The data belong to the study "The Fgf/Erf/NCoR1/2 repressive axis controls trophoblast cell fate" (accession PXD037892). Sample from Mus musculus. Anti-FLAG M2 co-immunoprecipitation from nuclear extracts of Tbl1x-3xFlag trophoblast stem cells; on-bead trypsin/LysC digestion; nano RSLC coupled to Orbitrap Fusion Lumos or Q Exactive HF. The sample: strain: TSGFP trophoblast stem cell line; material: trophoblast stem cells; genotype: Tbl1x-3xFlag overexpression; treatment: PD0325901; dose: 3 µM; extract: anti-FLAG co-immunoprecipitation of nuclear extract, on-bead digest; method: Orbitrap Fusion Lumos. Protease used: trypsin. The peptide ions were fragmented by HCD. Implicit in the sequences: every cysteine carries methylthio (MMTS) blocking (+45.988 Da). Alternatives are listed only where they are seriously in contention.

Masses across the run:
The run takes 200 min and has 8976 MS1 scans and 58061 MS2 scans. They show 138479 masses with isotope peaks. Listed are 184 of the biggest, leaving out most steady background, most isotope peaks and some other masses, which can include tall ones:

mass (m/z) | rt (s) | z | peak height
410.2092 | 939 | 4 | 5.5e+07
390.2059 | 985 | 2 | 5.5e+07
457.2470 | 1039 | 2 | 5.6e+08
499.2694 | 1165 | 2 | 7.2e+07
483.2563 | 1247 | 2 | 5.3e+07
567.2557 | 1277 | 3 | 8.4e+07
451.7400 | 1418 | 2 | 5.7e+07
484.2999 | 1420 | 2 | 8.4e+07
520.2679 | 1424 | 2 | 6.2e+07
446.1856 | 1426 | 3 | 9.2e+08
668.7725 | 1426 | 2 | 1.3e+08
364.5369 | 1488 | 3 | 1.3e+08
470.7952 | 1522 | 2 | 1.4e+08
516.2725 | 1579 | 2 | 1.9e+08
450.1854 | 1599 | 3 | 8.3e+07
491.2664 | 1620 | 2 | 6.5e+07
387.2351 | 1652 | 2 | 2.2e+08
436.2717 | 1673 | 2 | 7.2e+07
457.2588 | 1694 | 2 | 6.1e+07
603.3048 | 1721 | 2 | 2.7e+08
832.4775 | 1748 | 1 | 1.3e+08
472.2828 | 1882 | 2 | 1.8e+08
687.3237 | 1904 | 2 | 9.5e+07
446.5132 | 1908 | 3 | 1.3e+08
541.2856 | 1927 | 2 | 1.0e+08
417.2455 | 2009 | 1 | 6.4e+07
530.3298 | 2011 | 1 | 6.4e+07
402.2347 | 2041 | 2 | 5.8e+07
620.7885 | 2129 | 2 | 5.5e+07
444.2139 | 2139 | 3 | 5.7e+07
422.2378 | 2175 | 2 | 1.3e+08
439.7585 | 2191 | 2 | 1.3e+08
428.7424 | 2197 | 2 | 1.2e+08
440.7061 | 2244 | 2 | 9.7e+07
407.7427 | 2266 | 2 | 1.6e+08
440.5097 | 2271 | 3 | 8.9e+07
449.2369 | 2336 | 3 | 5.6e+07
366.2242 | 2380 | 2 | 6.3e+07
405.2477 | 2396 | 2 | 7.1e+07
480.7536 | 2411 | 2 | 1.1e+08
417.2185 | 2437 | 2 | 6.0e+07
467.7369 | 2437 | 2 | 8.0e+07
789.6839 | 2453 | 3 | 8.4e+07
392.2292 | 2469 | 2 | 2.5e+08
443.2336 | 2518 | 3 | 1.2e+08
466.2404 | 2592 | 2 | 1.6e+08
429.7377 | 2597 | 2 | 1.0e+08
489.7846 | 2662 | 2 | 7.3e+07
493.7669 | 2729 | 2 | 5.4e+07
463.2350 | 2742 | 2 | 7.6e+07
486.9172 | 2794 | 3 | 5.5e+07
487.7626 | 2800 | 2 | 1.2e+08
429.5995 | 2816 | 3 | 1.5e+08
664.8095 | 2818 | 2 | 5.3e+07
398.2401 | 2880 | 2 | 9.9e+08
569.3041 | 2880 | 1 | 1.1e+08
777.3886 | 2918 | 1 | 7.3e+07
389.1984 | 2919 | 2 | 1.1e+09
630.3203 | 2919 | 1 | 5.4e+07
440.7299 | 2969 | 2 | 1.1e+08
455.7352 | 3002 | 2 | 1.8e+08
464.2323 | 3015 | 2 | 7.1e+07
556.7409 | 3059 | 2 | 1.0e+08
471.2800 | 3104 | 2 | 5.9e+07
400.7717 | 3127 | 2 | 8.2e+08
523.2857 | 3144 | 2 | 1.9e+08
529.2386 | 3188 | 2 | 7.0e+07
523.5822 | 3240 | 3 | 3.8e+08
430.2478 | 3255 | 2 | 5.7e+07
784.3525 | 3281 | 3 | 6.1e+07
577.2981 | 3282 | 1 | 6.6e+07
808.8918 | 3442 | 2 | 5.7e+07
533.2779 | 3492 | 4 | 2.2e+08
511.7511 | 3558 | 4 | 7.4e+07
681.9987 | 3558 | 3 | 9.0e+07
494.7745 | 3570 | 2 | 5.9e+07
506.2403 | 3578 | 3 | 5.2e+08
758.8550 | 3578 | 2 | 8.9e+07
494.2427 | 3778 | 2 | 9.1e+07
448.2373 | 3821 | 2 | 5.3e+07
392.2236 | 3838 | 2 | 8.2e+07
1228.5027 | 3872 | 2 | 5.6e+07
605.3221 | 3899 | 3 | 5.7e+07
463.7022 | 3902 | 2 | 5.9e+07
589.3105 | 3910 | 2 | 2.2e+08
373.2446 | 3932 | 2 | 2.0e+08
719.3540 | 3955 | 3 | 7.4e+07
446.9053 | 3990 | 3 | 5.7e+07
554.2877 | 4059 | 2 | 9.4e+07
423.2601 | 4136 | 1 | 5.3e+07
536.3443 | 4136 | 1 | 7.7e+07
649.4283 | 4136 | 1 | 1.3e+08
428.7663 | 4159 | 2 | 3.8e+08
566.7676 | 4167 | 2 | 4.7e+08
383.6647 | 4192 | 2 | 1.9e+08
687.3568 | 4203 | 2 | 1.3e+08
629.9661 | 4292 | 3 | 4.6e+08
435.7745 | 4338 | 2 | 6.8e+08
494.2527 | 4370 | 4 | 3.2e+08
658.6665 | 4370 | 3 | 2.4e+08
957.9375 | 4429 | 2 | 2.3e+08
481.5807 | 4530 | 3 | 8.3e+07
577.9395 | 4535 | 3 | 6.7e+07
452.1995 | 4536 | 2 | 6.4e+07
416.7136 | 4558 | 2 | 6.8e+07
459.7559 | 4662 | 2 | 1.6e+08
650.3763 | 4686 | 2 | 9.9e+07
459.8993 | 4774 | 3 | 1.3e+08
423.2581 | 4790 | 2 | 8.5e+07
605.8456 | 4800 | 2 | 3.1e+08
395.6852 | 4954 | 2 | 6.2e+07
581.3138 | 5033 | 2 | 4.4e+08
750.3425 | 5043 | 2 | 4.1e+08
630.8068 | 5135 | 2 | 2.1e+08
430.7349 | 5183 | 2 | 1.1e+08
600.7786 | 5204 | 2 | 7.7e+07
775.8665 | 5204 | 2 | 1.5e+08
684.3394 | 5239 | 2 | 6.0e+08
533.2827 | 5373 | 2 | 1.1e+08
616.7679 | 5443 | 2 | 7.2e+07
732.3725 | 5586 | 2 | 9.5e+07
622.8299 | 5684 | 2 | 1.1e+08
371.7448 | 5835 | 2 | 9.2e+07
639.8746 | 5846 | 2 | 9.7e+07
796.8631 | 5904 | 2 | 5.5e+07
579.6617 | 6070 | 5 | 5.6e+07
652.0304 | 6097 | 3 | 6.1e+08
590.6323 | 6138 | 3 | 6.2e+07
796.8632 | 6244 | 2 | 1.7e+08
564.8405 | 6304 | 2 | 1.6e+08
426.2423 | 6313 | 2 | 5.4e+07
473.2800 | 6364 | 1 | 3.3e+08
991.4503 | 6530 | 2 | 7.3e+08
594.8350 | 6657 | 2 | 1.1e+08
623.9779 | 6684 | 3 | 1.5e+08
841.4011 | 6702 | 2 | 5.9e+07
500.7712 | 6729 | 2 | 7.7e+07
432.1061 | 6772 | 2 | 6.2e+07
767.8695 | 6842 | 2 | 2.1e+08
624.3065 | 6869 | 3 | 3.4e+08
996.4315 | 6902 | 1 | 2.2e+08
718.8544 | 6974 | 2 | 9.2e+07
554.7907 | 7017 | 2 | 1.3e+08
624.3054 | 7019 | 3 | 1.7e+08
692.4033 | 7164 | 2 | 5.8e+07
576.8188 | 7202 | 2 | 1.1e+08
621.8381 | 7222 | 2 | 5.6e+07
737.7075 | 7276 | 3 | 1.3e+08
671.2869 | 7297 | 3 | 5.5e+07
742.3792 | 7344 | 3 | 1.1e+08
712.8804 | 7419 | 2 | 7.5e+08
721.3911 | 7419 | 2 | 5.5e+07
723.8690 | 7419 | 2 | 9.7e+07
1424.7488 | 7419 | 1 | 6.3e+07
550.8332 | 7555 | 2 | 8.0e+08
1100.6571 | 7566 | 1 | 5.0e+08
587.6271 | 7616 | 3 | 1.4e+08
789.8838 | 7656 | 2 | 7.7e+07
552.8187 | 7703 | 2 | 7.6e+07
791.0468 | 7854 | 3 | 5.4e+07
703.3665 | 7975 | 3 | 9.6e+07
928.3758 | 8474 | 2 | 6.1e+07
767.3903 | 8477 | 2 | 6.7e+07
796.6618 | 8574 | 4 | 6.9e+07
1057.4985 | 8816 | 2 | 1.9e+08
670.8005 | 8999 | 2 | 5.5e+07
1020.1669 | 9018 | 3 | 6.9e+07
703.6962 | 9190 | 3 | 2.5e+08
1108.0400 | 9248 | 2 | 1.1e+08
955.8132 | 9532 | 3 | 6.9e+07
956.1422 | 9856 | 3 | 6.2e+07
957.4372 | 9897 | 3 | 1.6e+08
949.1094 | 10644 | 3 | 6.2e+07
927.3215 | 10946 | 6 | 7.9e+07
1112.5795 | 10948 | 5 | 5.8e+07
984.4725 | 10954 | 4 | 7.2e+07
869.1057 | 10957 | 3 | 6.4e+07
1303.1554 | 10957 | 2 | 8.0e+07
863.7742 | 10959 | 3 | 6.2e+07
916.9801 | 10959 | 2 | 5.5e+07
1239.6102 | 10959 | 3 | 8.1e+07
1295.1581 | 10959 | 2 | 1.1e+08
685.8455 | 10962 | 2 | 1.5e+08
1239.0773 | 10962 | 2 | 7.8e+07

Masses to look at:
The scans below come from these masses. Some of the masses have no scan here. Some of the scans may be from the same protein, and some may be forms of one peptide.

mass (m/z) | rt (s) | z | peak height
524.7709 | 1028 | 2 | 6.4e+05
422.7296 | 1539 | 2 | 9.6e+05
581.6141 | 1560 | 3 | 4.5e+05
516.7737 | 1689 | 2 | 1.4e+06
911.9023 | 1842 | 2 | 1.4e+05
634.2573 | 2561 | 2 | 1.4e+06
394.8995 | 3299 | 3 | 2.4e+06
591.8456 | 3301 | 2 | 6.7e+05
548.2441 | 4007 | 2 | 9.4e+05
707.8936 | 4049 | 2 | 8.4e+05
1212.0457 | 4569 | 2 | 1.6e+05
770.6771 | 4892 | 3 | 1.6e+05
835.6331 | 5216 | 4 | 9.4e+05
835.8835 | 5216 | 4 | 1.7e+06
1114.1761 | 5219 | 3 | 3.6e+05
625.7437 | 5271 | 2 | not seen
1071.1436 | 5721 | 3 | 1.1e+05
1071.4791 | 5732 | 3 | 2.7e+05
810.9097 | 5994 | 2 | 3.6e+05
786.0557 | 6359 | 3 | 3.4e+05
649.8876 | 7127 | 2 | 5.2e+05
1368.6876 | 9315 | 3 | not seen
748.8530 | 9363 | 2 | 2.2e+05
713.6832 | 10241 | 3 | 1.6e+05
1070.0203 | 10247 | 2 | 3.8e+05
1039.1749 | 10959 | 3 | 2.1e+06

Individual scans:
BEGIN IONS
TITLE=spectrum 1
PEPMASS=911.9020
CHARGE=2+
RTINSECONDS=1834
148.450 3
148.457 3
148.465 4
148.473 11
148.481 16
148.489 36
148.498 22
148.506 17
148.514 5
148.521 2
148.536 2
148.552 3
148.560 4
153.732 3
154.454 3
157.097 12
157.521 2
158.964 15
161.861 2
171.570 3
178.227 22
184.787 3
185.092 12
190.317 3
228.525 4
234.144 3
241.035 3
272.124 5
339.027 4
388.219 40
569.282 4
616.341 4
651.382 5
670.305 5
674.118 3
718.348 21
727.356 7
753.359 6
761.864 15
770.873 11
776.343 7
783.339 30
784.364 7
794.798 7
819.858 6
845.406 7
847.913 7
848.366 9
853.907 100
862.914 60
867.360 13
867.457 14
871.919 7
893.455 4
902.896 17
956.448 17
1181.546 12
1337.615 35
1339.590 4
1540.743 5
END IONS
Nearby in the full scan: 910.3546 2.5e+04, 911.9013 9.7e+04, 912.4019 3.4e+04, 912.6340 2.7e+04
Proposed peptides:
1. SPSPDSAASRPQSS(+79.97)PGSK, probability 80%
2. SPSPDSAASRPQS(+79.97)SPGSK, probability 10%
Protein: a variant or close relative of Apoptotic chromatin condensation inducer in the nucleus (Acin1, Q9JIX8)
Labelled peaks under the best match:
a2	157.097
b2	185.092
y2	234.144
b3	272.124
y4	388.219
y13 2+	670.305
y15-H3PO4 2+	727.356
y16-H3PO4 2+	770.873
y15 2+	776.343
y16 2+	819.858
parent-H3PO4 2+	862.914
y8	867.360
parent-H2O 2+	902.896
b10	956.448
b12	1181.546
b14-H3PO4	1337.615
y13	1339.590
y16-H3PO4	1540.743

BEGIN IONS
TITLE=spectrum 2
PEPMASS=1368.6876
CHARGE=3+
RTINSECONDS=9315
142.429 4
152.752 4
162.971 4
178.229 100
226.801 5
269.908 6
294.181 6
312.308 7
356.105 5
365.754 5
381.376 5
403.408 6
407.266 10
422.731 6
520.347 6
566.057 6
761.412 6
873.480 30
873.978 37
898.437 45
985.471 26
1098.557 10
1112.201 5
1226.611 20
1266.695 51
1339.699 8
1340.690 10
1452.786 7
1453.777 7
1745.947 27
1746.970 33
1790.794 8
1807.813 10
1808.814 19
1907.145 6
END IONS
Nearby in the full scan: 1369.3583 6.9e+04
Proposed peptides:
1. EASSPPTHIQLQEEMEPVEGPAPPVLIQLSPPNTDAGAR selected as M+1, probability 60%
Protein: Apoptotic chromatin condensation inducer in the nucleus (Acin1, Q9JIX8), if the peptide is right
Labelled peaks:
internal PPV	294.181
internal PPVL	407.266
internal PPVLI	520.347
y17 2+	873.480
y17 2+ isotope	873.978
y9	898.437
y10	985.471
y11	1098.557
y12	1226.611
y13	1339.699
y14	1452.786
y14 isotope	1453.777
y17	1745.947
b16-NH3	1790.794
b16	1807.813
b16 isotope	1808.814

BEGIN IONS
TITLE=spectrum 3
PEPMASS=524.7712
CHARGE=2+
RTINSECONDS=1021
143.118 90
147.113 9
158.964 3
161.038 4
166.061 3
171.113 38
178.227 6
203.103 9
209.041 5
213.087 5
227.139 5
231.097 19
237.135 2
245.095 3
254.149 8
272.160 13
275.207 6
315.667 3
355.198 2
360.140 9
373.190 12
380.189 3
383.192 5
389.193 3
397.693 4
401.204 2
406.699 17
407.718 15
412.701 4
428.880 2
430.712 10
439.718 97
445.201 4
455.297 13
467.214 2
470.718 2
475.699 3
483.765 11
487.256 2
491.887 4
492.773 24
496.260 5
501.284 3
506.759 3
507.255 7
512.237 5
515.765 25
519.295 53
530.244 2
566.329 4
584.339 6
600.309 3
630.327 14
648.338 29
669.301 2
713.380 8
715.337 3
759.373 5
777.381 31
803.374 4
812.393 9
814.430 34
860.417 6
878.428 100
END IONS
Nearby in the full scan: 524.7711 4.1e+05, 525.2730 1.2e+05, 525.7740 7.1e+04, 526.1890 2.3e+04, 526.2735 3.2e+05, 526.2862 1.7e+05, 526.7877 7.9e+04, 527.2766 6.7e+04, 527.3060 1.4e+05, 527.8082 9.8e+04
Proposed peptides:
1. GITEEPM(+15.99)KK, probability 99%
Protein: Apoptotic chromatin condensation inducer in the nucleus (Acin1, Q9JIX8)
Labelled peaks:
a2	143.118
y1	147.113
b2	171.113
internal TE-CO	203.103
internal TE-H2O	213.087
internal TE	231.097
internal PM(+15.99)	245.095
b3-H2O	254.149
b3	272.160
y2	275.207
y5-H2O 2+	315.667
internal TEE	360.140
internal PM(+15.99)K	373.190
y6-H2O 2+	380.189
b4-H2O	383.192
y6 2+	389.193
b4	401.204
y7-CH4SO 2+	407.718
y7-H2O 2+	430.712
y7 2+	439.718
y4-CH4SO	455.297
y8-H2O 2+	487.256
parent-CH4SO 2+	492.773
y8 2+	496.260
y4-H2O	501.284
b5-H2O	512.237
parent-H2O 2+	515.765
y4	519.295
b5	530.244
y5-CH4SO	584.339
y5-H2O	630.327
y5	648.338
y6-CH4SO	713.380
y6-H2O	759.373
y6	777.381
y7-CH4SO	814.430
y7-H2O	860.417
y7	878.428

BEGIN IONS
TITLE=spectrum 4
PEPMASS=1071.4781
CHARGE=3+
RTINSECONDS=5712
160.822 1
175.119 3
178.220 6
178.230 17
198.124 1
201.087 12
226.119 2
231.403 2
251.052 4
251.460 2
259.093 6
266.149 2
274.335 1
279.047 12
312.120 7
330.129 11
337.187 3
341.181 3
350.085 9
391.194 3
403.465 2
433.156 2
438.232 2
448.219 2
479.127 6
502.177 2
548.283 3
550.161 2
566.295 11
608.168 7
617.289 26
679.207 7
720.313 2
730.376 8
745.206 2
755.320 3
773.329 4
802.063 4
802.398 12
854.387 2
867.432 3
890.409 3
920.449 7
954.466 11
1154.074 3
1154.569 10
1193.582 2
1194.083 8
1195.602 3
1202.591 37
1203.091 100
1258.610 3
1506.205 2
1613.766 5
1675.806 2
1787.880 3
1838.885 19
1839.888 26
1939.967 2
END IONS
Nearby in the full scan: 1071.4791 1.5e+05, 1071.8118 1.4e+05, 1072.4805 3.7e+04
Proposed peptides:
1. CEAEEAEPPAATQPQTSETQISHLPESER selected as M+1, probability 99%
Protein: a variant or close relative of Apoptotic chromatin condensation inducer in the nucleus (Acin1, Q9JIX8)
Labelled peaks:
y1	175.119
a2	251.052
internal PPA	266.149
b2	279.047
internal EAE-H2O	312.120
internal EAE	330.129
internal PPAA	337.187
internal PAAT	341.181
b3	350.085
y3	391.194
internal PPAAT	438.232
b4	479.127
internal PPAATQ	566.295
b5	608.168
y5	617.289
b6	679.207
y6	730.376
y7	867.432
y8	954.466
y21 2+	1154.074
y21 2+ isotope	1154.569
y22-H2O 2+	1193.582
y22-NH3 2+	1194.083
y10	1195.602
y22 2+	1202.591
y22 2+ isotope	1203.091
y23-NH3 2+	1258.610
y14	1613.766
y16	1838.885
y16 isotope	1839.888

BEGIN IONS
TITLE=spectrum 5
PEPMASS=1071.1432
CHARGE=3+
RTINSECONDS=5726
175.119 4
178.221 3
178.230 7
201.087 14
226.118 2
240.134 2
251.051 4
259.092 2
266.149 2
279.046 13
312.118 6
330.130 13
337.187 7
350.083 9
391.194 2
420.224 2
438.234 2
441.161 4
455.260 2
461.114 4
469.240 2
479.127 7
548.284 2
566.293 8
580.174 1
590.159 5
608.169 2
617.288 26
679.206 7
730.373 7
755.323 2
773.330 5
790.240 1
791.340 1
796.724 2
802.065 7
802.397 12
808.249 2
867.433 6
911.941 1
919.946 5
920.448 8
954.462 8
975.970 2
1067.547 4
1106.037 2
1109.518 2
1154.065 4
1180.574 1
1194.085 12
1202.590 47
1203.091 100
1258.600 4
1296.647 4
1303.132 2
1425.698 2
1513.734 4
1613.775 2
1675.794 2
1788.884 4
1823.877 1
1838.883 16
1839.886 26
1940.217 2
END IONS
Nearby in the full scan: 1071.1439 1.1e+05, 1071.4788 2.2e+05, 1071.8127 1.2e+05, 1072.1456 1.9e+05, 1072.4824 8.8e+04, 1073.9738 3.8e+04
Proposed peptides:
1. CEAEEAEPPAATQPQTSETQISHLPESER, probability 99%
Protein: a variant or close relative of Apoptotic chromatin condensation inducer in the nucleus (Acin1, Q9JIX8)
Labelled peaks:
y1	175.119
internal EA	201.087
internal QP	226.118
internal PAA	240.134
a2	251.051
internal EE	259.092
internal PPA	266.149
b2	279.046
internal EAE-H2O	312.118
internal EAE	330.130
internal PPAA	337.187
b3	350.083
y3	391.194
internal PPAAT	438.234
b4-H2O	461.114
internal PAATQ	469.240
b4	479.127
internal PPAATQ	566.293
a5	580.174
b5-H2O	590.159
b5	608.169
y5	617.288
b6	679.206
y6	730.373
b7-H2O	790.240
b7	808.249
y7	867.433
y16 2+	919.946
y16 2+ isotope	920.448
y8	954.462
y9	1067.547
y21 2+	1154.065
y22-NH3 2+	1194.085
y22 2+	1202.590
y22 2+ isotope	1203.091
y23-NH3 2+	1258.600
y11	1296.647
y12	1425.698
y14	1613.775
y16	1838.883
y16 isotope	1839.886

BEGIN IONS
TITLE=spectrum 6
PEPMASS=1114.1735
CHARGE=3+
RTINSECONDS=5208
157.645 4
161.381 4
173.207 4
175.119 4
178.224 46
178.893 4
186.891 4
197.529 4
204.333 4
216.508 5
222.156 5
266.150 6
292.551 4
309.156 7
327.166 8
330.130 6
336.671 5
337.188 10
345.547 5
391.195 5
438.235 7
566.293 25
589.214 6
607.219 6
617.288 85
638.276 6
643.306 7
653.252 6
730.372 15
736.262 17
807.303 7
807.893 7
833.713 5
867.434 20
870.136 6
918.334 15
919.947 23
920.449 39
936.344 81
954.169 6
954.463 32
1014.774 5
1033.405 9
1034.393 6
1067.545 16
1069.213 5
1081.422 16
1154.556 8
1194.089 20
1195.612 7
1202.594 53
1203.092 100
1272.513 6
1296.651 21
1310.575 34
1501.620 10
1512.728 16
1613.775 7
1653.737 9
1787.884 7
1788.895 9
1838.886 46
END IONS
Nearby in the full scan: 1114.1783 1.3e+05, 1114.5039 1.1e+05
Proposed peptides:
1. KCEAEEAEPPAATQPQTSETQISHLPESER selected as M+1, probability 95%
Protein: a variant or close relative of Apoptotic chromatin condensation inducer in the nucleus (Acin1, Q9JIX8)
Labelled peaks:
y1	175.119
internal PPA	266.150
internal TQP-H2O	309.156
internal TQP	327.166
internal EAE	330.130
internal PPAA	337.188
y3	391.195
internal PPAAT	438.235
internal PPAATQ	566.293
b5-H2O	589.214
b5	607.219
y5	617.288
y6	730.372
b6	736.262
b7	807.303
y7	867.434
b8-H2O	918.334
y16 2+	919.947
y16 2+ isotope	920.449
b8	936.344
y8	954.463
b9	1033.405
y9	1067.545
y22-NH3 2+	1194.089
y10	1195.612
y22 2+	1202.594
y22 2+ isotope	1203.092
b12	1272.513
y11	1296.651
b14	1501.620
y13	1512.728
y14	1613.775
y16	1838.886

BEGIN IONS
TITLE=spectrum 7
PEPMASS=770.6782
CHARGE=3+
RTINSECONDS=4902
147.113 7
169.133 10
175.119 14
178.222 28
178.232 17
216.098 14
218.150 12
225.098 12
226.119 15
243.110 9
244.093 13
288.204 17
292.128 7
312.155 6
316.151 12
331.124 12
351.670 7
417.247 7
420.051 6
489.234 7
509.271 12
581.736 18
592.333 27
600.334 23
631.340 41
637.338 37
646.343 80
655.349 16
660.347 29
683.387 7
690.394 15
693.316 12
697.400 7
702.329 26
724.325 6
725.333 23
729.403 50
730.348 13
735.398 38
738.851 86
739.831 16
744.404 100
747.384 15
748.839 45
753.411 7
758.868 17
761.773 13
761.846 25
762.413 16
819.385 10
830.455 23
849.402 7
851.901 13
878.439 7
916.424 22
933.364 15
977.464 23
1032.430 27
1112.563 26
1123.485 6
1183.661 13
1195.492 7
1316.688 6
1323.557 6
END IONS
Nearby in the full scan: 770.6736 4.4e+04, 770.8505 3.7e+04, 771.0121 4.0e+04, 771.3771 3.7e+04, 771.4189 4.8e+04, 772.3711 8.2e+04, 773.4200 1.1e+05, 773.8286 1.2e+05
Proposed peptides:
1. HSTPHAAFQPNSQIGEEMSQN, probability 90%
Protein: Apoptotic chromatin condensation inducer in the nucleus (Acin1, Q9JIX8)
Labelled peaks:
b2	225.098
y2-H2O	243.110
y2-NH3	244.093
b6 2+	316.151
y3-NH3	331.124
b7 2+	351.670
b9 2+	489.234
b13-H2O 2+	693.316
b7	702.329
b14 2+	758.868
b8	849.402
b16 2+	851.901
b17 2+	916.424
b9	977.464

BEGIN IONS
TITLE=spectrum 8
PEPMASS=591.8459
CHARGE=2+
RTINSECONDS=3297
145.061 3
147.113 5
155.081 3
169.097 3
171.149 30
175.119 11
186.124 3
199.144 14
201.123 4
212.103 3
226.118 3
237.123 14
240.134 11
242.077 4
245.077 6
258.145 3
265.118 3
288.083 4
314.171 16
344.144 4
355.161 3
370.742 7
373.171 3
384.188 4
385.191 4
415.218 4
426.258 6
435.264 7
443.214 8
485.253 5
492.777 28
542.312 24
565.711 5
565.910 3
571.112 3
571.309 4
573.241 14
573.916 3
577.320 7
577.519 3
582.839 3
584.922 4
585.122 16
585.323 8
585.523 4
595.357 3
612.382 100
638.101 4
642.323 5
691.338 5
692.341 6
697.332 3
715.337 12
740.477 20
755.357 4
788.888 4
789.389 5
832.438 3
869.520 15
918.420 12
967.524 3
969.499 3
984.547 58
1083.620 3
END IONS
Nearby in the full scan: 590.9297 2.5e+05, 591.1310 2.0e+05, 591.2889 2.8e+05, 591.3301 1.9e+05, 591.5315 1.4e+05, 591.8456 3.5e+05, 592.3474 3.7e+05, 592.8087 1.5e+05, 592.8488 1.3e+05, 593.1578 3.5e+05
Proposed peptides:
1. VVDEKPLNIR, probability 99%
Protein: Apoptotic chromatin condensation inducer in the nucleus (Acin1, Q9JIX8)
Labelled peaks:
a2	171.149
y1	175.119
b2	199.144
internal EK-H2O	240.134
internal DE	245.077
internal EK	258.145
b3	314.171
internal VDE	344.144
internal DEK-H2O	355.161
y6 2+	370.742
internal DEK	373.171
a4	415.218
y7-H2O 2+	426.258
y7 2+	435.264
b4	443.214
y8 2+	492.777
y9 2+	542.312
b5	571.309
parent-H2O 2+	582.839
y5-NH3	595.357
y5	612.382
y6	740.477
y7	869.520
y8-NH3	967.524
y8	984.547
y9	1083.620

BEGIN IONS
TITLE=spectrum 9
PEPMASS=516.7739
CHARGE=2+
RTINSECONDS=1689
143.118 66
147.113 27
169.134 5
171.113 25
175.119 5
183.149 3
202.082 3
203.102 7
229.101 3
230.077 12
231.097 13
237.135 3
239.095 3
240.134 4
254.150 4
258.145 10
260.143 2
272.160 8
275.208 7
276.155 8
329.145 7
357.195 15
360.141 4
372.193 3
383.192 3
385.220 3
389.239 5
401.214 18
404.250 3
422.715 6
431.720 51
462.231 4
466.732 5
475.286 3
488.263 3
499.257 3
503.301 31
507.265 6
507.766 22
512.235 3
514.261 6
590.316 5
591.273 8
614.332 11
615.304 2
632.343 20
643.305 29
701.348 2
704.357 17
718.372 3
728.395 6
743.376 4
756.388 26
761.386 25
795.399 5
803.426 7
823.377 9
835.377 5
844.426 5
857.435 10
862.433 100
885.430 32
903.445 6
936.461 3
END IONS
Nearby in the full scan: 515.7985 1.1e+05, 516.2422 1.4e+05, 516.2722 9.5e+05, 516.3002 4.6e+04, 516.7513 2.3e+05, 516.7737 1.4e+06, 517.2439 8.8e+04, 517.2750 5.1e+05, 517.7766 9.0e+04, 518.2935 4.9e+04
Compared with scan 3, this peptide measures about 15.99 Da lighter. Shared peaks include that scan's b2, b3, y1 and y2. Shifted by that mass, divided by the ion's charge: that scan's y4 to 503.301, y5 to 632.343, y6 to 761.386, y7 to 862.433, y7 2+ to 431.720.
Proposed peptides:
1. GITEEPMKK, probability 99%
Protein: Apoptotic chromatin condensation inducer in the nucleus (Acin1, Q9JIX8)
Labelled peaks:
a2	143.118
y1	147.113
b2	171.113
internal TE-CO	203.102
internal PM	229.101
internal TE	231.097
b3-H2O	254.150
internal MK	260.143
b3	272.160
y2	275.208
internal PMK	357.195
internal TEE	360.141
y6-H2O 2+	372.193
b4-H2O	383.192
y7-H2O 2+	422.715
y7 2+	431.720
y8 2+	488.263
y4	503.301
parent-H2O 2+	507.766
b5-H2O	512.235
y5-H2O	614.332
y5	632.343
y6-H2O	743.376
y6	761.386
y7-H2O	844.426
y7	862.433

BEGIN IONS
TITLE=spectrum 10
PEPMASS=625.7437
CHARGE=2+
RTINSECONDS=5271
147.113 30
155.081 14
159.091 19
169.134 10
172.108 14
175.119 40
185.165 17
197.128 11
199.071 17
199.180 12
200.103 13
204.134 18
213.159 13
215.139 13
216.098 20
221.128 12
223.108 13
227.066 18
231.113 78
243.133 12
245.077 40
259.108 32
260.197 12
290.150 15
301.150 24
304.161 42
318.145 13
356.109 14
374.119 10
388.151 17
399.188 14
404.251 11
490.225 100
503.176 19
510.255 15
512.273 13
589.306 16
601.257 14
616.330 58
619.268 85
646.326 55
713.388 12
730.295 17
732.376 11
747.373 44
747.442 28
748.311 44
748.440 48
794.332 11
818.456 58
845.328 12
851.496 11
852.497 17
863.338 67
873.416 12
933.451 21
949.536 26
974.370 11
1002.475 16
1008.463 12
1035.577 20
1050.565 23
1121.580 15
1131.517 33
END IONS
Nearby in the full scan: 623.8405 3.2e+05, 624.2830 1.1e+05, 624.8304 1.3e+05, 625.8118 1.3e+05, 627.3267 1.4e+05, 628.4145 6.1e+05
Proposed peptides:
1. (-17.03)-QFEDEEGEER, probability 99%
Protein: Apoptotic chromatin condensation inducer in the nucleus (Acin1, Q9JIX8)
Labelled peaks:
y1	175.119
a2	231.113
b2	259.108
y2	304.161
internal EDE-H2O	356.109
internal EDE	374.119
b3	388.151
y4	490.225
b4	503.176
y5-H2O	601.257
y5	619.268
y6-H2O	730.295
y6	748.311
y7-H2O	845.328
y7	863.338
y8-H2O	974.370

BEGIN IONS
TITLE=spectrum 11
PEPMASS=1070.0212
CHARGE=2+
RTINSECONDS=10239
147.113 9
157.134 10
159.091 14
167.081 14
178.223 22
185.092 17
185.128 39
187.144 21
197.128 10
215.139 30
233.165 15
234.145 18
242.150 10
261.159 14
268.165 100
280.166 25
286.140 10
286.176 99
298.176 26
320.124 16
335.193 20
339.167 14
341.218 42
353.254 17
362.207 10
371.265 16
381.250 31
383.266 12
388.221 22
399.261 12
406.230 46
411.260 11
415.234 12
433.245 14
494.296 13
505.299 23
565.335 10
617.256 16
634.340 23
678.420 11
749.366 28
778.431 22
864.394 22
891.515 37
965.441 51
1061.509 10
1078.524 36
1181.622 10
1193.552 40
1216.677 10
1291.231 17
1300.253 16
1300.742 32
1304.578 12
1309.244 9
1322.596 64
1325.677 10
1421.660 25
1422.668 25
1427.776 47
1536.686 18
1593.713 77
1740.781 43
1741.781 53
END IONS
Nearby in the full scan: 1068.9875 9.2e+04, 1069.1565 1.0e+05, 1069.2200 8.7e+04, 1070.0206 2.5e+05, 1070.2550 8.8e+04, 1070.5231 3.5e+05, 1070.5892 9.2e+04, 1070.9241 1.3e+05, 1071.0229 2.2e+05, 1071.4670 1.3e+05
Proposed peptides:
1. LATLFGDVEDLTDDEVATSK, probability 99%
Protein: Protein MCM10 homolog (Mcm10, Q0VBD2)
Labelled peaks:
y1	147.113
a2	157.134
b2	185.128
internal TL-CO	187.144
internal TL-H2O	197.128
internal TL	215.139
internal LF-CO	233.165
y2	234.145
internal LF	261.159
b3-H2O	268.165
b3	286.176
internal FGD	320.124
y3	335.193
internal TLF	362.207
a4	371.265
b4-H2O	381.250
y4-H2O	388.221
b4	399.261
y4	406.230
internal ATLF	433.245
y5	505.299
y6	634.340
y7	749.366
y8	864.394
y9	965.441
b10	1061.509
y10	1078.524
y11	1193.552
y12-H2O	1304.578
y12	1322.596
y13	1421.660
y13 isotope	1422.668
y14	1536.686
y15	1593.713
y16	1740.781
y16 isotope	1741.781

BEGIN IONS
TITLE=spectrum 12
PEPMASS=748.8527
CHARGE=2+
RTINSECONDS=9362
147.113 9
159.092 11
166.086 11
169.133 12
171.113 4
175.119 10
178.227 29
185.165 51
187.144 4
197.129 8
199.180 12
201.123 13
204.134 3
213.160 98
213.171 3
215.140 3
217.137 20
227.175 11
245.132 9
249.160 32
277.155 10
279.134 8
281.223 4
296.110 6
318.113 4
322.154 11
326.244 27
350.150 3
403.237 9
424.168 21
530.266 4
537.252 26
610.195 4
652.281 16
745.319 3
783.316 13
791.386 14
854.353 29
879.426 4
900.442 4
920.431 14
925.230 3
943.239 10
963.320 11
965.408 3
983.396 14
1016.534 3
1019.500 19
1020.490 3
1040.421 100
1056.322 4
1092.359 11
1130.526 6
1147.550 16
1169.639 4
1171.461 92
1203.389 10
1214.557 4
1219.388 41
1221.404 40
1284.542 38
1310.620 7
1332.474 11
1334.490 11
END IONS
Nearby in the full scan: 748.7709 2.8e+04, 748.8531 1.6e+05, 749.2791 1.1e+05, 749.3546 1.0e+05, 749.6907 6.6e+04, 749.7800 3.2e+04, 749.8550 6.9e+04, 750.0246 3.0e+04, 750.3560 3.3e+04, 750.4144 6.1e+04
Proposed peptides:
1. VLIMGEAMDLGACK, probability 99%
Protein: Protein MCM10 homolog (Mcm10, Q0VBD2)
Labelled peaks:
y1	147.113
internal LG	171.113
a2	185.165
internal LI-CO	199.180
b2	213.160
internal IM-CO	217.137
internal LI	227.175
internal IM	245.132
y2	296.110
internal MGE	318.113
b3	326.244
y4	424.168
y5	537.252
y6	652.281
y7	783.316
y8	854.353
y9	983.396
y10	1040.421
y11	1171.461
y12	1284.542

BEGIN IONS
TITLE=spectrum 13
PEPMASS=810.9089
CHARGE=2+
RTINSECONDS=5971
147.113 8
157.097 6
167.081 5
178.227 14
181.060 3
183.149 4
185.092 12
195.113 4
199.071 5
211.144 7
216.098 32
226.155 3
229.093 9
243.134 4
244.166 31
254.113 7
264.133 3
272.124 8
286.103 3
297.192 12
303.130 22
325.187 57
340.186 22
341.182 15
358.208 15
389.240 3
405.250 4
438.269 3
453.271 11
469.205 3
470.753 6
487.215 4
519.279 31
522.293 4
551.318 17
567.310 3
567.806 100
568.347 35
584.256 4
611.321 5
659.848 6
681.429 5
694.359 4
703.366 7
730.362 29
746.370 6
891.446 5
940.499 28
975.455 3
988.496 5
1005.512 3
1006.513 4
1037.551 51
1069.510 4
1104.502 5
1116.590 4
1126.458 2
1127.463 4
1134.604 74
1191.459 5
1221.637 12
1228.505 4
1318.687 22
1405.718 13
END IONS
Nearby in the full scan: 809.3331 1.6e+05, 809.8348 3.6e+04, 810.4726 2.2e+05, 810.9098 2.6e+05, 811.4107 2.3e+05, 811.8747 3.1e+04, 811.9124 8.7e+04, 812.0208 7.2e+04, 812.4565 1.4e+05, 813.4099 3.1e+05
Proposed peptides:
1. SQSPSPPPLPEDLEK, probability 99%
Protein: Apoptotic chromatin condensation inducer in the nucleus (Acin1, Q9JIX8)
Labelled peaks:
y1	147.113
internal SP-CO	157.097
internal SP-H2O	167.081
internal PL-CO	183.149
internal SP	185.092
internal PP	195.113
b2-NH3	199.071
internal PL	211.144
b2	216.098
internal LE	243.134
internal SPS-H2O	254.113
internal SPS	272.124
b3-NH3	286.103
b3	303.130
internal LPE	340.186
y3	389.240
internal PPPL	405.250
b5-H2O	469.205
y8 2+	470.753
b5	487.215
y9 2+	519.279
y10 2+	567.806
internal PEDLE	584.256
y11 2+	611.321
y12 2+	659.848
y13-H2O 2+	694.359
y13 2+	703.366
y6	730.362
y8	940.499
y9	1037.551
y10-H2O	1116.590
y10	1134.604
y11	1221.637
y12	1318.687
y13	1405.718

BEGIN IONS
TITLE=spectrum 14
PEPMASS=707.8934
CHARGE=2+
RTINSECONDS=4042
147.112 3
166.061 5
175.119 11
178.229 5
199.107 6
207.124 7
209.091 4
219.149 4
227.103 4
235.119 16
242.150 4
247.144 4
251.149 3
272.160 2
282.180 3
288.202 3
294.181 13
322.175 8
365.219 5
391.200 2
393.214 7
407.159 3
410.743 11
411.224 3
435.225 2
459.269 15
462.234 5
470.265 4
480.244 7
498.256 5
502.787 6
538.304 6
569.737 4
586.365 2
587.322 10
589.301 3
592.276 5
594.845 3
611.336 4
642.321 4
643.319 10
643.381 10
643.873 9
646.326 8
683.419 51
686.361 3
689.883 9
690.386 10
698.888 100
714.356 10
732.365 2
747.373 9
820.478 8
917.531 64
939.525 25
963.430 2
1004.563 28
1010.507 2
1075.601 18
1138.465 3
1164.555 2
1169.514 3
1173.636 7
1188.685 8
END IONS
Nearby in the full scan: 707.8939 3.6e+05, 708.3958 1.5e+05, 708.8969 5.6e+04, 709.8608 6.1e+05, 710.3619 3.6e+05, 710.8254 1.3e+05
Proposed peptides:
1. EPLASPHPAQLVR, probability 99%
Protein: a variant or close relative of Apoptotic chromatin condensation inducer in the nucleus (Acin1, Q9JIX8)
Labelled peaks:
y1	175.119
a2	199.107
internal PH-CO	207.124
b2-H2O	209.091
b2	227.103
internal PH	235.119
internal QL	242.150
internal LAS	272.160
internal PLA	282.180
b3-H2O	322.175
b4-H2O	393.214
y7 2+	410.743
b4	411.224
y8 2+	459.269
b5-H2O	480.244
b5	498.256
y9 2+	502.787
y10 2+	538.304
y5	586.365
y11 2+	594.845
y6	683.419
parent-H2O 2+	698.888
b7-H2O	714.356
b7	732.365
y7	820.478
y8	917.531
y9	1004.563
b10-H2O	1010.507
y10	1075.601
y11	1188.685

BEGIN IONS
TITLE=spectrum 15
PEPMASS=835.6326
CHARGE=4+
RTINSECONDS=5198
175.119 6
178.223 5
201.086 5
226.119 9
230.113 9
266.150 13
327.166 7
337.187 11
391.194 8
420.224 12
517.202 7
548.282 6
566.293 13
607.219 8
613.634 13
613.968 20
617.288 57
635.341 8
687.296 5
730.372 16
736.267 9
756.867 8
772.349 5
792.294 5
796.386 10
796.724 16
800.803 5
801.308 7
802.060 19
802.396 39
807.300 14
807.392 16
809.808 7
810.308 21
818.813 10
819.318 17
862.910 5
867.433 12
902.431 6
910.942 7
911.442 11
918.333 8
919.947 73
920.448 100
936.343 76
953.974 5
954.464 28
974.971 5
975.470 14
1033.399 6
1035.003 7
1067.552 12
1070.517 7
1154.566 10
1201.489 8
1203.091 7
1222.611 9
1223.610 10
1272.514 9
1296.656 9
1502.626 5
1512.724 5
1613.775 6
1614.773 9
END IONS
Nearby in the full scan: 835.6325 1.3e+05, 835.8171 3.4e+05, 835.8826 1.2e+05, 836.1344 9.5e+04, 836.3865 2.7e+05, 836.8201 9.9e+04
Compared with scan 5, this peptide measures about 128.09 Da heavier. The peaks in common include scan 5's y5, y6, y7, y8, y9, y11, y14 and y16 2+. Shifted by that mass: that scan's b4 to 607.219 (b5 here), b5 to 736.267 (b6 here), b6 to 807.300 (b7 here), b7 to 936.343 (b8 here).
Proposed peptides:
1. KCEAEEAEPPAATQPQTSETQISHLPESER, probability 99%
Protein: a variant or close relative of Apoptotic chromatin condensation inducer in the nucleus (Acin1, Q9JIX8)
Labelled peaks:
y1	175.119
internal EA	201.086
internal QP	226.119
internal TQ	230.113
internal PPA	266.150
internal TQP	327.166
internal PPAA	337.187
y3	391.194
b9 2+	517.202
internal PPAATQ	566.293
b5	607.219
y16 3+	613.634
y16 3+ isotope	613.968
y5	617.288
b13 2+	687.296
y6	730.372
b6	736.267
y13 2+	756.867
y22 3+	802.060
y22 3+ isotope	802.396
b7	807.300
y14 2+	807.392
y15-NH3 2+	862.910
y7	867.433
y16-H2O 2+	910.942
y16-NH3 2+	911.442
b8-H2O	918.333
y16 2+	919.947
y16 2+ isotope	920.448
b8	936.343
y8	954.464
y17-H2O 2+	974.971
y17-NH3 2+	975.470
b9	1033.399
y9	1067.552
b11	1201.489
b12	1272.514
y11	1296.656
y13	1512.724
y14	1613.775
y14 isotope	1614.773

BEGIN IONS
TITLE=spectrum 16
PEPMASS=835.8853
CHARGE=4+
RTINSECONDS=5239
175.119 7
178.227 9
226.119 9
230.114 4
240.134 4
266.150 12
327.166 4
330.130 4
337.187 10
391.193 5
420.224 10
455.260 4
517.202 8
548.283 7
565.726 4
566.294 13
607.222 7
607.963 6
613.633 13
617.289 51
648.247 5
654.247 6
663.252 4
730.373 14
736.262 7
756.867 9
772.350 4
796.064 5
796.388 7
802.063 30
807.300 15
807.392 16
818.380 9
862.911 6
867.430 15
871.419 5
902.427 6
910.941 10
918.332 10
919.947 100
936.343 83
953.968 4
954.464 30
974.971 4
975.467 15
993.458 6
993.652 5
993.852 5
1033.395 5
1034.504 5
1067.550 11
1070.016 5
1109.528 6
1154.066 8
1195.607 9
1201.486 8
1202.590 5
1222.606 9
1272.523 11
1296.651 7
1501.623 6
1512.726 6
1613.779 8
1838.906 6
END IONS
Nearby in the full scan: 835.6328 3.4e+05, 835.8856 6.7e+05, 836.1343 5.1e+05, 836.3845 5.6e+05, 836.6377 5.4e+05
Proposed peptides:
1. KCEAEEAEPPAATQPQTSETQISHLPESER selected as M+1, probability 99%
Protein: a variant or close relative of Apoptotic chromatin condensation inducer in the nucleus (Acin1, Q9JIX8)
Labelled peaks:
y1	175.119
internal QP	226.119
internal TQ	230.114
internal PAA	240.134
internal PPA	266.150
internal TQP	327.166
internal EAE	330.130
internal PPAA	337.187
y3	391.193
b9 2+	517.202
b10 2+	565.726
internal PPAATQ	566.294
b5	607.222
y16 3+	613.633
y5	617.289
y6	730.373
b6	736.262
y13 2+	756.867
y22 3+	802.063
b7	807.300
y14 2+	807.392
y15-NH3 2+	862.911
y7	867.430
y15 2+	871.419
y16-H2O 2+	910.941
b8-H2O	918.332
y16 2+	919.947
b8	936.343
y8	954.464
y17-H2O 2+	974.971
y17-NH3 2+	975.467
b9	1033.395
y18 2+	1034.504
y9	1067.550
y19 2+	1070.016
y21 2+	1154.066
y10	1195.607
b11	1201.486
y22 2+	1202.590
b12	1272.523
y11	1296.651
b14	1501.623
y13	1512.726
y14	1613.779

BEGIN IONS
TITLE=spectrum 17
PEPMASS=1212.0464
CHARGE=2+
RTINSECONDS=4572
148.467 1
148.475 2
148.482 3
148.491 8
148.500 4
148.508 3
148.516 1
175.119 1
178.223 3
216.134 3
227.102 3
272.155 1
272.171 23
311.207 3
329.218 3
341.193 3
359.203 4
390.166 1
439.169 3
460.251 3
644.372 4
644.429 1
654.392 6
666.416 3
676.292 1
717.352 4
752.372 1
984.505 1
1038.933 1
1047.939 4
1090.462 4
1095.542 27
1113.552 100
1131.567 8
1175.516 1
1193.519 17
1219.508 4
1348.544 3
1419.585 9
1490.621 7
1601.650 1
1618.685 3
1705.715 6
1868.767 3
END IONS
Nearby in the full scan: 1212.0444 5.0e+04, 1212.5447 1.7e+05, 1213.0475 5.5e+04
Proposed peptides:
1. SKLPEYSQAAEEEEDQETPSR, probability 99%
Protein: a variant or close relative of Apoptotic chromatin condensation inducer in the nucleus (Acin1, Q9JIX8)
Labelled peaks:
y1	175.119
b2	216.134
b3-H2O	311.207
b3	329.218
y3-H2O	341.193
y3	359.203
internal PEY	390.166
y4	460.251
internal PEYSQA	676.292
y6	717.352
y18-H2O 2+	1038.933
y18 2+	1047.939
y9	1090.462
y10	1219.508
y11	1348.544
y12	1419.585
y13	1490.621
y14-NH3	1601.650
y14	1618.685
y15	1705.715
y16	1868.767

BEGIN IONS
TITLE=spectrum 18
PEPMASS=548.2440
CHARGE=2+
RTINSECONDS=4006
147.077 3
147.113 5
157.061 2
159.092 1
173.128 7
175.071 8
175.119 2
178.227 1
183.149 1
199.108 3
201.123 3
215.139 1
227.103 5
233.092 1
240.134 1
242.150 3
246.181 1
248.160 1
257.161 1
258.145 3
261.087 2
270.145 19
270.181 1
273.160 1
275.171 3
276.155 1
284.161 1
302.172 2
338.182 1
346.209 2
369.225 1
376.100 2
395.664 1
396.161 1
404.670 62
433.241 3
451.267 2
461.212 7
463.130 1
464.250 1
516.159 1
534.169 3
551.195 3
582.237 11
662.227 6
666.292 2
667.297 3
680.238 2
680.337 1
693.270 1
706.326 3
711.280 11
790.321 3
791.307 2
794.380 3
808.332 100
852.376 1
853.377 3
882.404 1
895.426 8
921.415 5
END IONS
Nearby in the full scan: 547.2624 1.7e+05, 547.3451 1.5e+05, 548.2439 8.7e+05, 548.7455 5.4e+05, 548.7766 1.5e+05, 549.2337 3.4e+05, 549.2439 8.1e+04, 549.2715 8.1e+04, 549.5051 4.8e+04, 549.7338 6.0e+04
Proposed peptides:
1. SSLPECSAQK, probability 99%
Protein: a variant or close relative of Apoptotic chromatin condensation inducer in the nucleus (Acin1, Q9JIX8)
Labelled peaks:
a2	147.077
y1	147.113
b2-H2O	157.061
internal SL-CO	173.128
b2	175.071
internal PE-CO	199.108
internal SL	201.123
internal PE	227.103
y2-H2O	257.161
y2-NH3	258.145
b3-H2O	270.145
y2	275.171
y3	346.209
internal PEC	376.100
y7-H2O 2+	395.664
y7-NH3 2+	396.161
y7 2+	404.670
y4	433.241
y8 2+	461.212
internal PECS	463.130
internal PECSA	534.169
y5	582.237
internal PECSAQ	662.227
y6-H2O	693.270
y6	711.280
y7-H2O	790.321
y7-NH3	791.307
y7	808.332
y8	921.415

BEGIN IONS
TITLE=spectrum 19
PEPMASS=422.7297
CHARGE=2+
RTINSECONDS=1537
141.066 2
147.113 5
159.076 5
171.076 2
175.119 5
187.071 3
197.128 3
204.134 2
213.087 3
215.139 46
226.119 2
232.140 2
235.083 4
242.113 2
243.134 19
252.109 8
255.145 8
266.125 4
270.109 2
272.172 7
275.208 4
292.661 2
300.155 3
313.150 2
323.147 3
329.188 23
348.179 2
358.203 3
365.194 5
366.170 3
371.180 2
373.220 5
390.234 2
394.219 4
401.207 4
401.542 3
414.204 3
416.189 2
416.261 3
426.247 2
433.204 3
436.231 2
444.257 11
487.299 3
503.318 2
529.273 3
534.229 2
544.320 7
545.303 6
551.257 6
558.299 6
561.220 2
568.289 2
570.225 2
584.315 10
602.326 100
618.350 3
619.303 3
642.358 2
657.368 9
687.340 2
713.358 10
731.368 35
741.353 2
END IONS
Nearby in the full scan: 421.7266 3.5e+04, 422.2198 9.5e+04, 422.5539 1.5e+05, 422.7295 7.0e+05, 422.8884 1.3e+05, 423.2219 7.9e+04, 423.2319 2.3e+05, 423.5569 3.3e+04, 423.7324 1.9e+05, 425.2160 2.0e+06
Proposed peptides:
1. LEGTATPR, probability 99%
Protein: Protein MCM10 homolog (Mcm10, Q0VBD2)
Labelled peaks:
internal GT-H2O	141.066
internal GT	159.076
y1	175.119
internal EG	187.071
a2	215.139
b2	243.134
y2-NH3	255.145
y2	272.172
y6-H2O 2+	292.661
b3	300.155
y3	373.220
b4	401.207
y4-H2O	426.247
y4	444.257
y5	545.303
y6-H2O	584.315
y6	602.326
y7-H2O	713.358
y7	731.368

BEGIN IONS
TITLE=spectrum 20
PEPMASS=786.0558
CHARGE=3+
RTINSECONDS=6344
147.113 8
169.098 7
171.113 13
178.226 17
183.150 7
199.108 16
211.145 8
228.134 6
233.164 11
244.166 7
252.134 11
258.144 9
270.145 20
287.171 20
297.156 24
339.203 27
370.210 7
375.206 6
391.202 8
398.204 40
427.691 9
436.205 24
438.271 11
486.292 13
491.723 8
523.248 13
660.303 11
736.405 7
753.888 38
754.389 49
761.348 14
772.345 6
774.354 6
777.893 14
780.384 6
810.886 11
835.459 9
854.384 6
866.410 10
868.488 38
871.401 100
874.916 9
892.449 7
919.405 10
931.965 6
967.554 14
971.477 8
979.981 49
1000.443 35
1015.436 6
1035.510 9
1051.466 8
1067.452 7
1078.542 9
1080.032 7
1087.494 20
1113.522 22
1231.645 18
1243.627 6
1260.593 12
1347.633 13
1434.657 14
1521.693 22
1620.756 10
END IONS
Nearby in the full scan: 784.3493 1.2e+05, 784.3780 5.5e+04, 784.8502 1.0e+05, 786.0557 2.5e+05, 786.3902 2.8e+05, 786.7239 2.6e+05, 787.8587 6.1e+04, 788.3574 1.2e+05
Proposed peptides:
1. TPAQPLQVSSSFLEPNHSSSSR, probability 99%
Protein: Protein MCM10 homolog (Mcm10, Q0VBD2)
Labelled peaks:
internal PA	169.098
a2	171.113
internal PL-CO	183.150
b2	199.108
internal PL	211.145
internal QV	228.134
b3-H2O	252.134
b3	270.145
internal PAQ	297.156
internal QPL	339.203
a4	370.210
b4	398.204
y8-NH3 2+	427.691
y8 2+	436.205
internal PLQV	438.271
y9-H2O 2+	491.723
y5	523.248
y6	660.303
b7	736.405
y14 2+	761.348
y7	774.354
parent-NH3 3+	780.384
y15 2+	810.886
b8	835.459
y8-NH3	854.384
y16-NH3 2+	866.410
y8	871.401
y16 2+	874.916
y18-NH3 2+	971.477
y18 2+	979.981
y9	1000.443
y19-NH3 2+	1035.510
b11-H2O	1078.542
y10	1113.522
b12	1243.627
y11	1260.593
y12	1347.633
y13	1434.657
y14	1521.693
y15	1620.756

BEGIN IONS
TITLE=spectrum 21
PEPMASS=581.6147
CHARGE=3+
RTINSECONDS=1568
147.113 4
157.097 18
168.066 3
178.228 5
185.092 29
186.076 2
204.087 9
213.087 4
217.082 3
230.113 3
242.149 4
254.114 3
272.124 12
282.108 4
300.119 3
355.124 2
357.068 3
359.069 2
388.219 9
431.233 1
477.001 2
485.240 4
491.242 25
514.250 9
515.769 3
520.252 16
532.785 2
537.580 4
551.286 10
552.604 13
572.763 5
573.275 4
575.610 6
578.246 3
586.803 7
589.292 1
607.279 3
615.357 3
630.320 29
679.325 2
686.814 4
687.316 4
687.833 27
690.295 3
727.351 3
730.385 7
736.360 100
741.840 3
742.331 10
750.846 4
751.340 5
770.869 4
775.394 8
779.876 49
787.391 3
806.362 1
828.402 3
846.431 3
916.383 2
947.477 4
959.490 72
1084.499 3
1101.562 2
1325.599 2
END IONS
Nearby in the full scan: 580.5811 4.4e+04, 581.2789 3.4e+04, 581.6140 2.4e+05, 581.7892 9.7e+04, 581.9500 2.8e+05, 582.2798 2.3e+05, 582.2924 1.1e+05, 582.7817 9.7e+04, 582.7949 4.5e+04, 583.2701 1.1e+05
Proposed peptides:
1. SPSPDSAASRPQSSPGSK, probability 99%
Protein: a variant or close relative of Apoptotic chromatin condensation inducer in the nucleus (Acin1, Q9JIX8)
Labelled peaks:
y1	147.113
a2	157.097
b2	185.092
internal PD	213.087
internal SAA	230.113
b3-H2O	254.114
b3	272.124
internal SPD-H2O	282.108
internal SPD	300.119
y4	388.219
y15 3+	491.242
y10 2+	515.769
y16 3+	520.252
y11 2+	551.286
y17 3+	552.604
parent-H2O 3+	575.610
y12 2+	586.803
y13 2+	630.320
y14-NH3 2+	679.325
y14 2+	687.833
y15-H2O 2+	727.351
y15 2+	736.360
y16-H2O 2+	770.869
y16 2+	779.876
y8	787.391
y17 2+	828.402
y11	1101.562

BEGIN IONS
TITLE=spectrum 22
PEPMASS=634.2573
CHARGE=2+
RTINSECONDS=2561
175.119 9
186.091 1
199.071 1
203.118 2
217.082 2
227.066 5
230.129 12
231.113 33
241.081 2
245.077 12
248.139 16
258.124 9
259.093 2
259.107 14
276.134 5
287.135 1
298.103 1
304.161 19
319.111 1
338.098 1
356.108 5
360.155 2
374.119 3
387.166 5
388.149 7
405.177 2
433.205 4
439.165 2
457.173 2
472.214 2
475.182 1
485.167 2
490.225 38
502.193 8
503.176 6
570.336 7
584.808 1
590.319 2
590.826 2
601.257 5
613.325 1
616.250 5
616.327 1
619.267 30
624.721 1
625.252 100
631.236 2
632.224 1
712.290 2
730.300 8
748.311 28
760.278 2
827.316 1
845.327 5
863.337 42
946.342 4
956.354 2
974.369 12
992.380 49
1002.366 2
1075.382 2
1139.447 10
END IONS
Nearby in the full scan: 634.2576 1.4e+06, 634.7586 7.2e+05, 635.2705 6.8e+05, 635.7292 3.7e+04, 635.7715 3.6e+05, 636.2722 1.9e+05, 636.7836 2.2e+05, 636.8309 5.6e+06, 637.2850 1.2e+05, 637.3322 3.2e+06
Relative to scan 10, this peptide measures about 17.03 Da heavier. Shared peaks include scan 10's y1, y2, y4, y5, y6 and y7. Shifted by that mass: that scan's b2 to 276.134, b3 to 405.177.
Proposed peptides:
1. QFEDEEGEER, probability 99%
Protein: Apoptotic chromatin condensation inducer in the nucleus (Acin1, Q9JIX8)
Labelled peaks:
y1	175.119
internal ED-CO	217.082
internal ED-H2O	227.066
internal EE-H2O	241.081
internal ED	245.077
a2	248.139
b2-H2O	258.124
internal EE	259.093
b2-NH3	259.107
b2	276.134
y2-NH3	287.135
y2	304.161
internal EDE-H2O	356.108
internal EDE	374.119
b3-H2O	387.166
b3-NH3	388.149
b3	405.177
y3	433.205
y4-H2O	472.214
y4	490.225
b4-H2O	502.193
b4-NH3	503.176
y5-H2O	601.257
y5	619.267
parent-H2O 2+	625.252
b5-H2O	631.236
b5-NH3	632.224
y6-H2O	730.300
y6	748.311
b6-H2O	760.278
y7-H2O	845.327
y7	863.337
b8-H2O	946.342
y8-H2O	974.369
y8	992.380
b9-H2O	1075.382
y9	1139.447

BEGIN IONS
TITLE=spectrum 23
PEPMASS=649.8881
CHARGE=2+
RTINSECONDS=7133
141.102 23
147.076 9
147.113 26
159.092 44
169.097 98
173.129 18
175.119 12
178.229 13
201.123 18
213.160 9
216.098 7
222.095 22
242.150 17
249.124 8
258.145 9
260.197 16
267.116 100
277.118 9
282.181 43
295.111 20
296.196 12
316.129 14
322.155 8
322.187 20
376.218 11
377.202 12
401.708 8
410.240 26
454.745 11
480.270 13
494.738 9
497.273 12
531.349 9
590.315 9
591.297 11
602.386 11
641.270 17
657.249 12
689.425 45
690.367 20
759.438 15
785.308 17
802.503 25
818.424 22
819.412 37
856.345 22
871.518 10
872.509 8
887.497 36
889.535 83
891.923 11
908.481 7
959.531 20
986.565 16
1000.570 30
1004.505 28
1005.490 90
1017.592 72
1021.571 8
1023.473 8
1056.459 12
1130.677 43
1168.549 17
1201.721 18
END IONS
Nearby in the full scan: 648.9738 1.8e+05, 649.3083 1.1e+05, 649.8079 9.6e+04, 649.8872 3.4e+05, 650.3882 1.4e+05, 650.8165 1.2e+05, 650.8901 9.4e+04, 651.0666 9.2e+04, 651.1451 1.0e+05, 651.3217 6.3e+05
Proposed peptides:
1. PAIQSISASALLK, probability 99%
Protein: Protein MCM10 homolog (Mcm10, Q0VBD2)
Labelled peaks:
a2	141.102
y1	147.113
b2	169.097
internal SI-CO	173.129
internal SI	201.123
internal QS	216.098
internal IQ	242.150
y2	260.197
b3	282.181
b4	410.240
b5	497.273
y5	531.349
y6	602.386
y7	689.425
y8	802.503
y9-H2O	871.518
y9-NH3	872.509
y9	889.535
b10-H2O	908.481
y10-NH3	1000.570
y10	1017.592
b11-H2O	1021.571
y11	1130.677
y12	1201.721

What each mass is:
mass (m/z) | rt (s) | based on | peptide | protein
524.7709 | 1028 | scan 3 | GITEEPM(+15.99)KK | Acin1
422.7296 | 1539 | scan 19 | LEGTATPR | Mcm10
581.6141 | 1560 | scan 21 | SPSPDSAASRPQSSPGSK | a variant or close relative of Acin1
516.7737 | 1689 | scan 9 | GITEEPMKK | Acin1
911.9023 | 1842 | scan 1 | SPSPDSAASRPQSS(+79.97)PGSK (site uncertain) | a variant or close relative of Acin1
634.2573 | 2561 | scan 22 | QFEDEEGEER | Acin1
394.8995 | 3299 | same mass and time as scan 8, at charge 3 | VVDEKPLNIR | Acin1
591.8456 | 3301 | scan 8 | VVDEKPLNIR | Acin1
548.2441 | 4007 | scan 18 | SSLPECSAQK | a variant or close relative of Acin1
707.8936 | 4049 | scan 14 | EPLASPHPAQLVR | a variant or close relative of Acin1
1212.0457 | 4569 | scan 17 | SKLPEYSQAAEEEEDQETPSR | a variant or close relative of Acin1
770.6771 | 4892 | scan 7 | HSTPHAAFQPNSQIGEEMSQN | Acin1
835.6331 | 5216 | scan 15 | KCEAEEAEPPAATQPQTSETQISHLPESER | a variant or close relative of Acin1
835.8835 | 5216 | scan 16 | KCEAEEAEPPAATQPQTSETQISHLPESER selected as M+1 | a variant or close relative of Acin1
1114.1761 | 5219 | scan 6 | KCEAEEAEPPAATQPQTSETQISHLPESER selected as M+1 | a variant or close relative of Acin1
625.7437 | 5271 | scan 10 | (-17.03)-QFEDEEGEER | Acin1
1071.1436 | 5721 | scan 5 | CEAEEAEPPAATQPQTSETQISHLPESER | a variant or close relative of Acin1
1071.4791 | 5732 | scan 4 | CEAEEAEPPAATQPQTSETQISHLPESER selected as M+1 | a variant or close relative of Acin1
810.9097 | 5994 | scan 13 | SQSPSPPPLPEDLEK | Acin1
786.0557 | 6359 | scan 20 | TPAQPLQVSSSFLEPNHSSSSR | Mcm10
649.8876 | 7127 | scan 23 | PAIQSISASALLK | Mcm10
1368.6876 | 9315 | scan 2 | EASSPPTHIQLQEEMEPVEGPAPPVLIQLSPPNTDAGAR selected as M+1 (uncertain) | Acin1, if the peptide is right
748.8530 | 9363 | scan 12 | VLIMGEAMDLGACK | Mcm10
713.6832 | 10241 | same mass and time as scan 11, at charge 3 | LATLFGDVEDLTDDEVATSK | Mcm10
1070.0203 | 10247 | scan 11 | LATLFGDVEDLTDDEVATSK | Mcm10
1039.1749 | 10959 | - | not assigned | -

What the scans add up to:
- Scans 1, 3, 4, 5, 6, 7, 8, 9, 10, 13, 14, 15, 16, 17, 18, 21 and 22: 11 peptides of Apoptotic chromatin condensation inducer in the nucleus (Acin1, Q9JIX8) or of its close relatives. Scan 2 may belong here too.
- Scans 11, 12, 19, 20 and 23: 5 peptides of Protein MCM10 homolog (Mcm10, Q0VBD2). These scans cover residues 74-93, 201-222, 394-407, 563-575 and 629-636 of its 885 residues.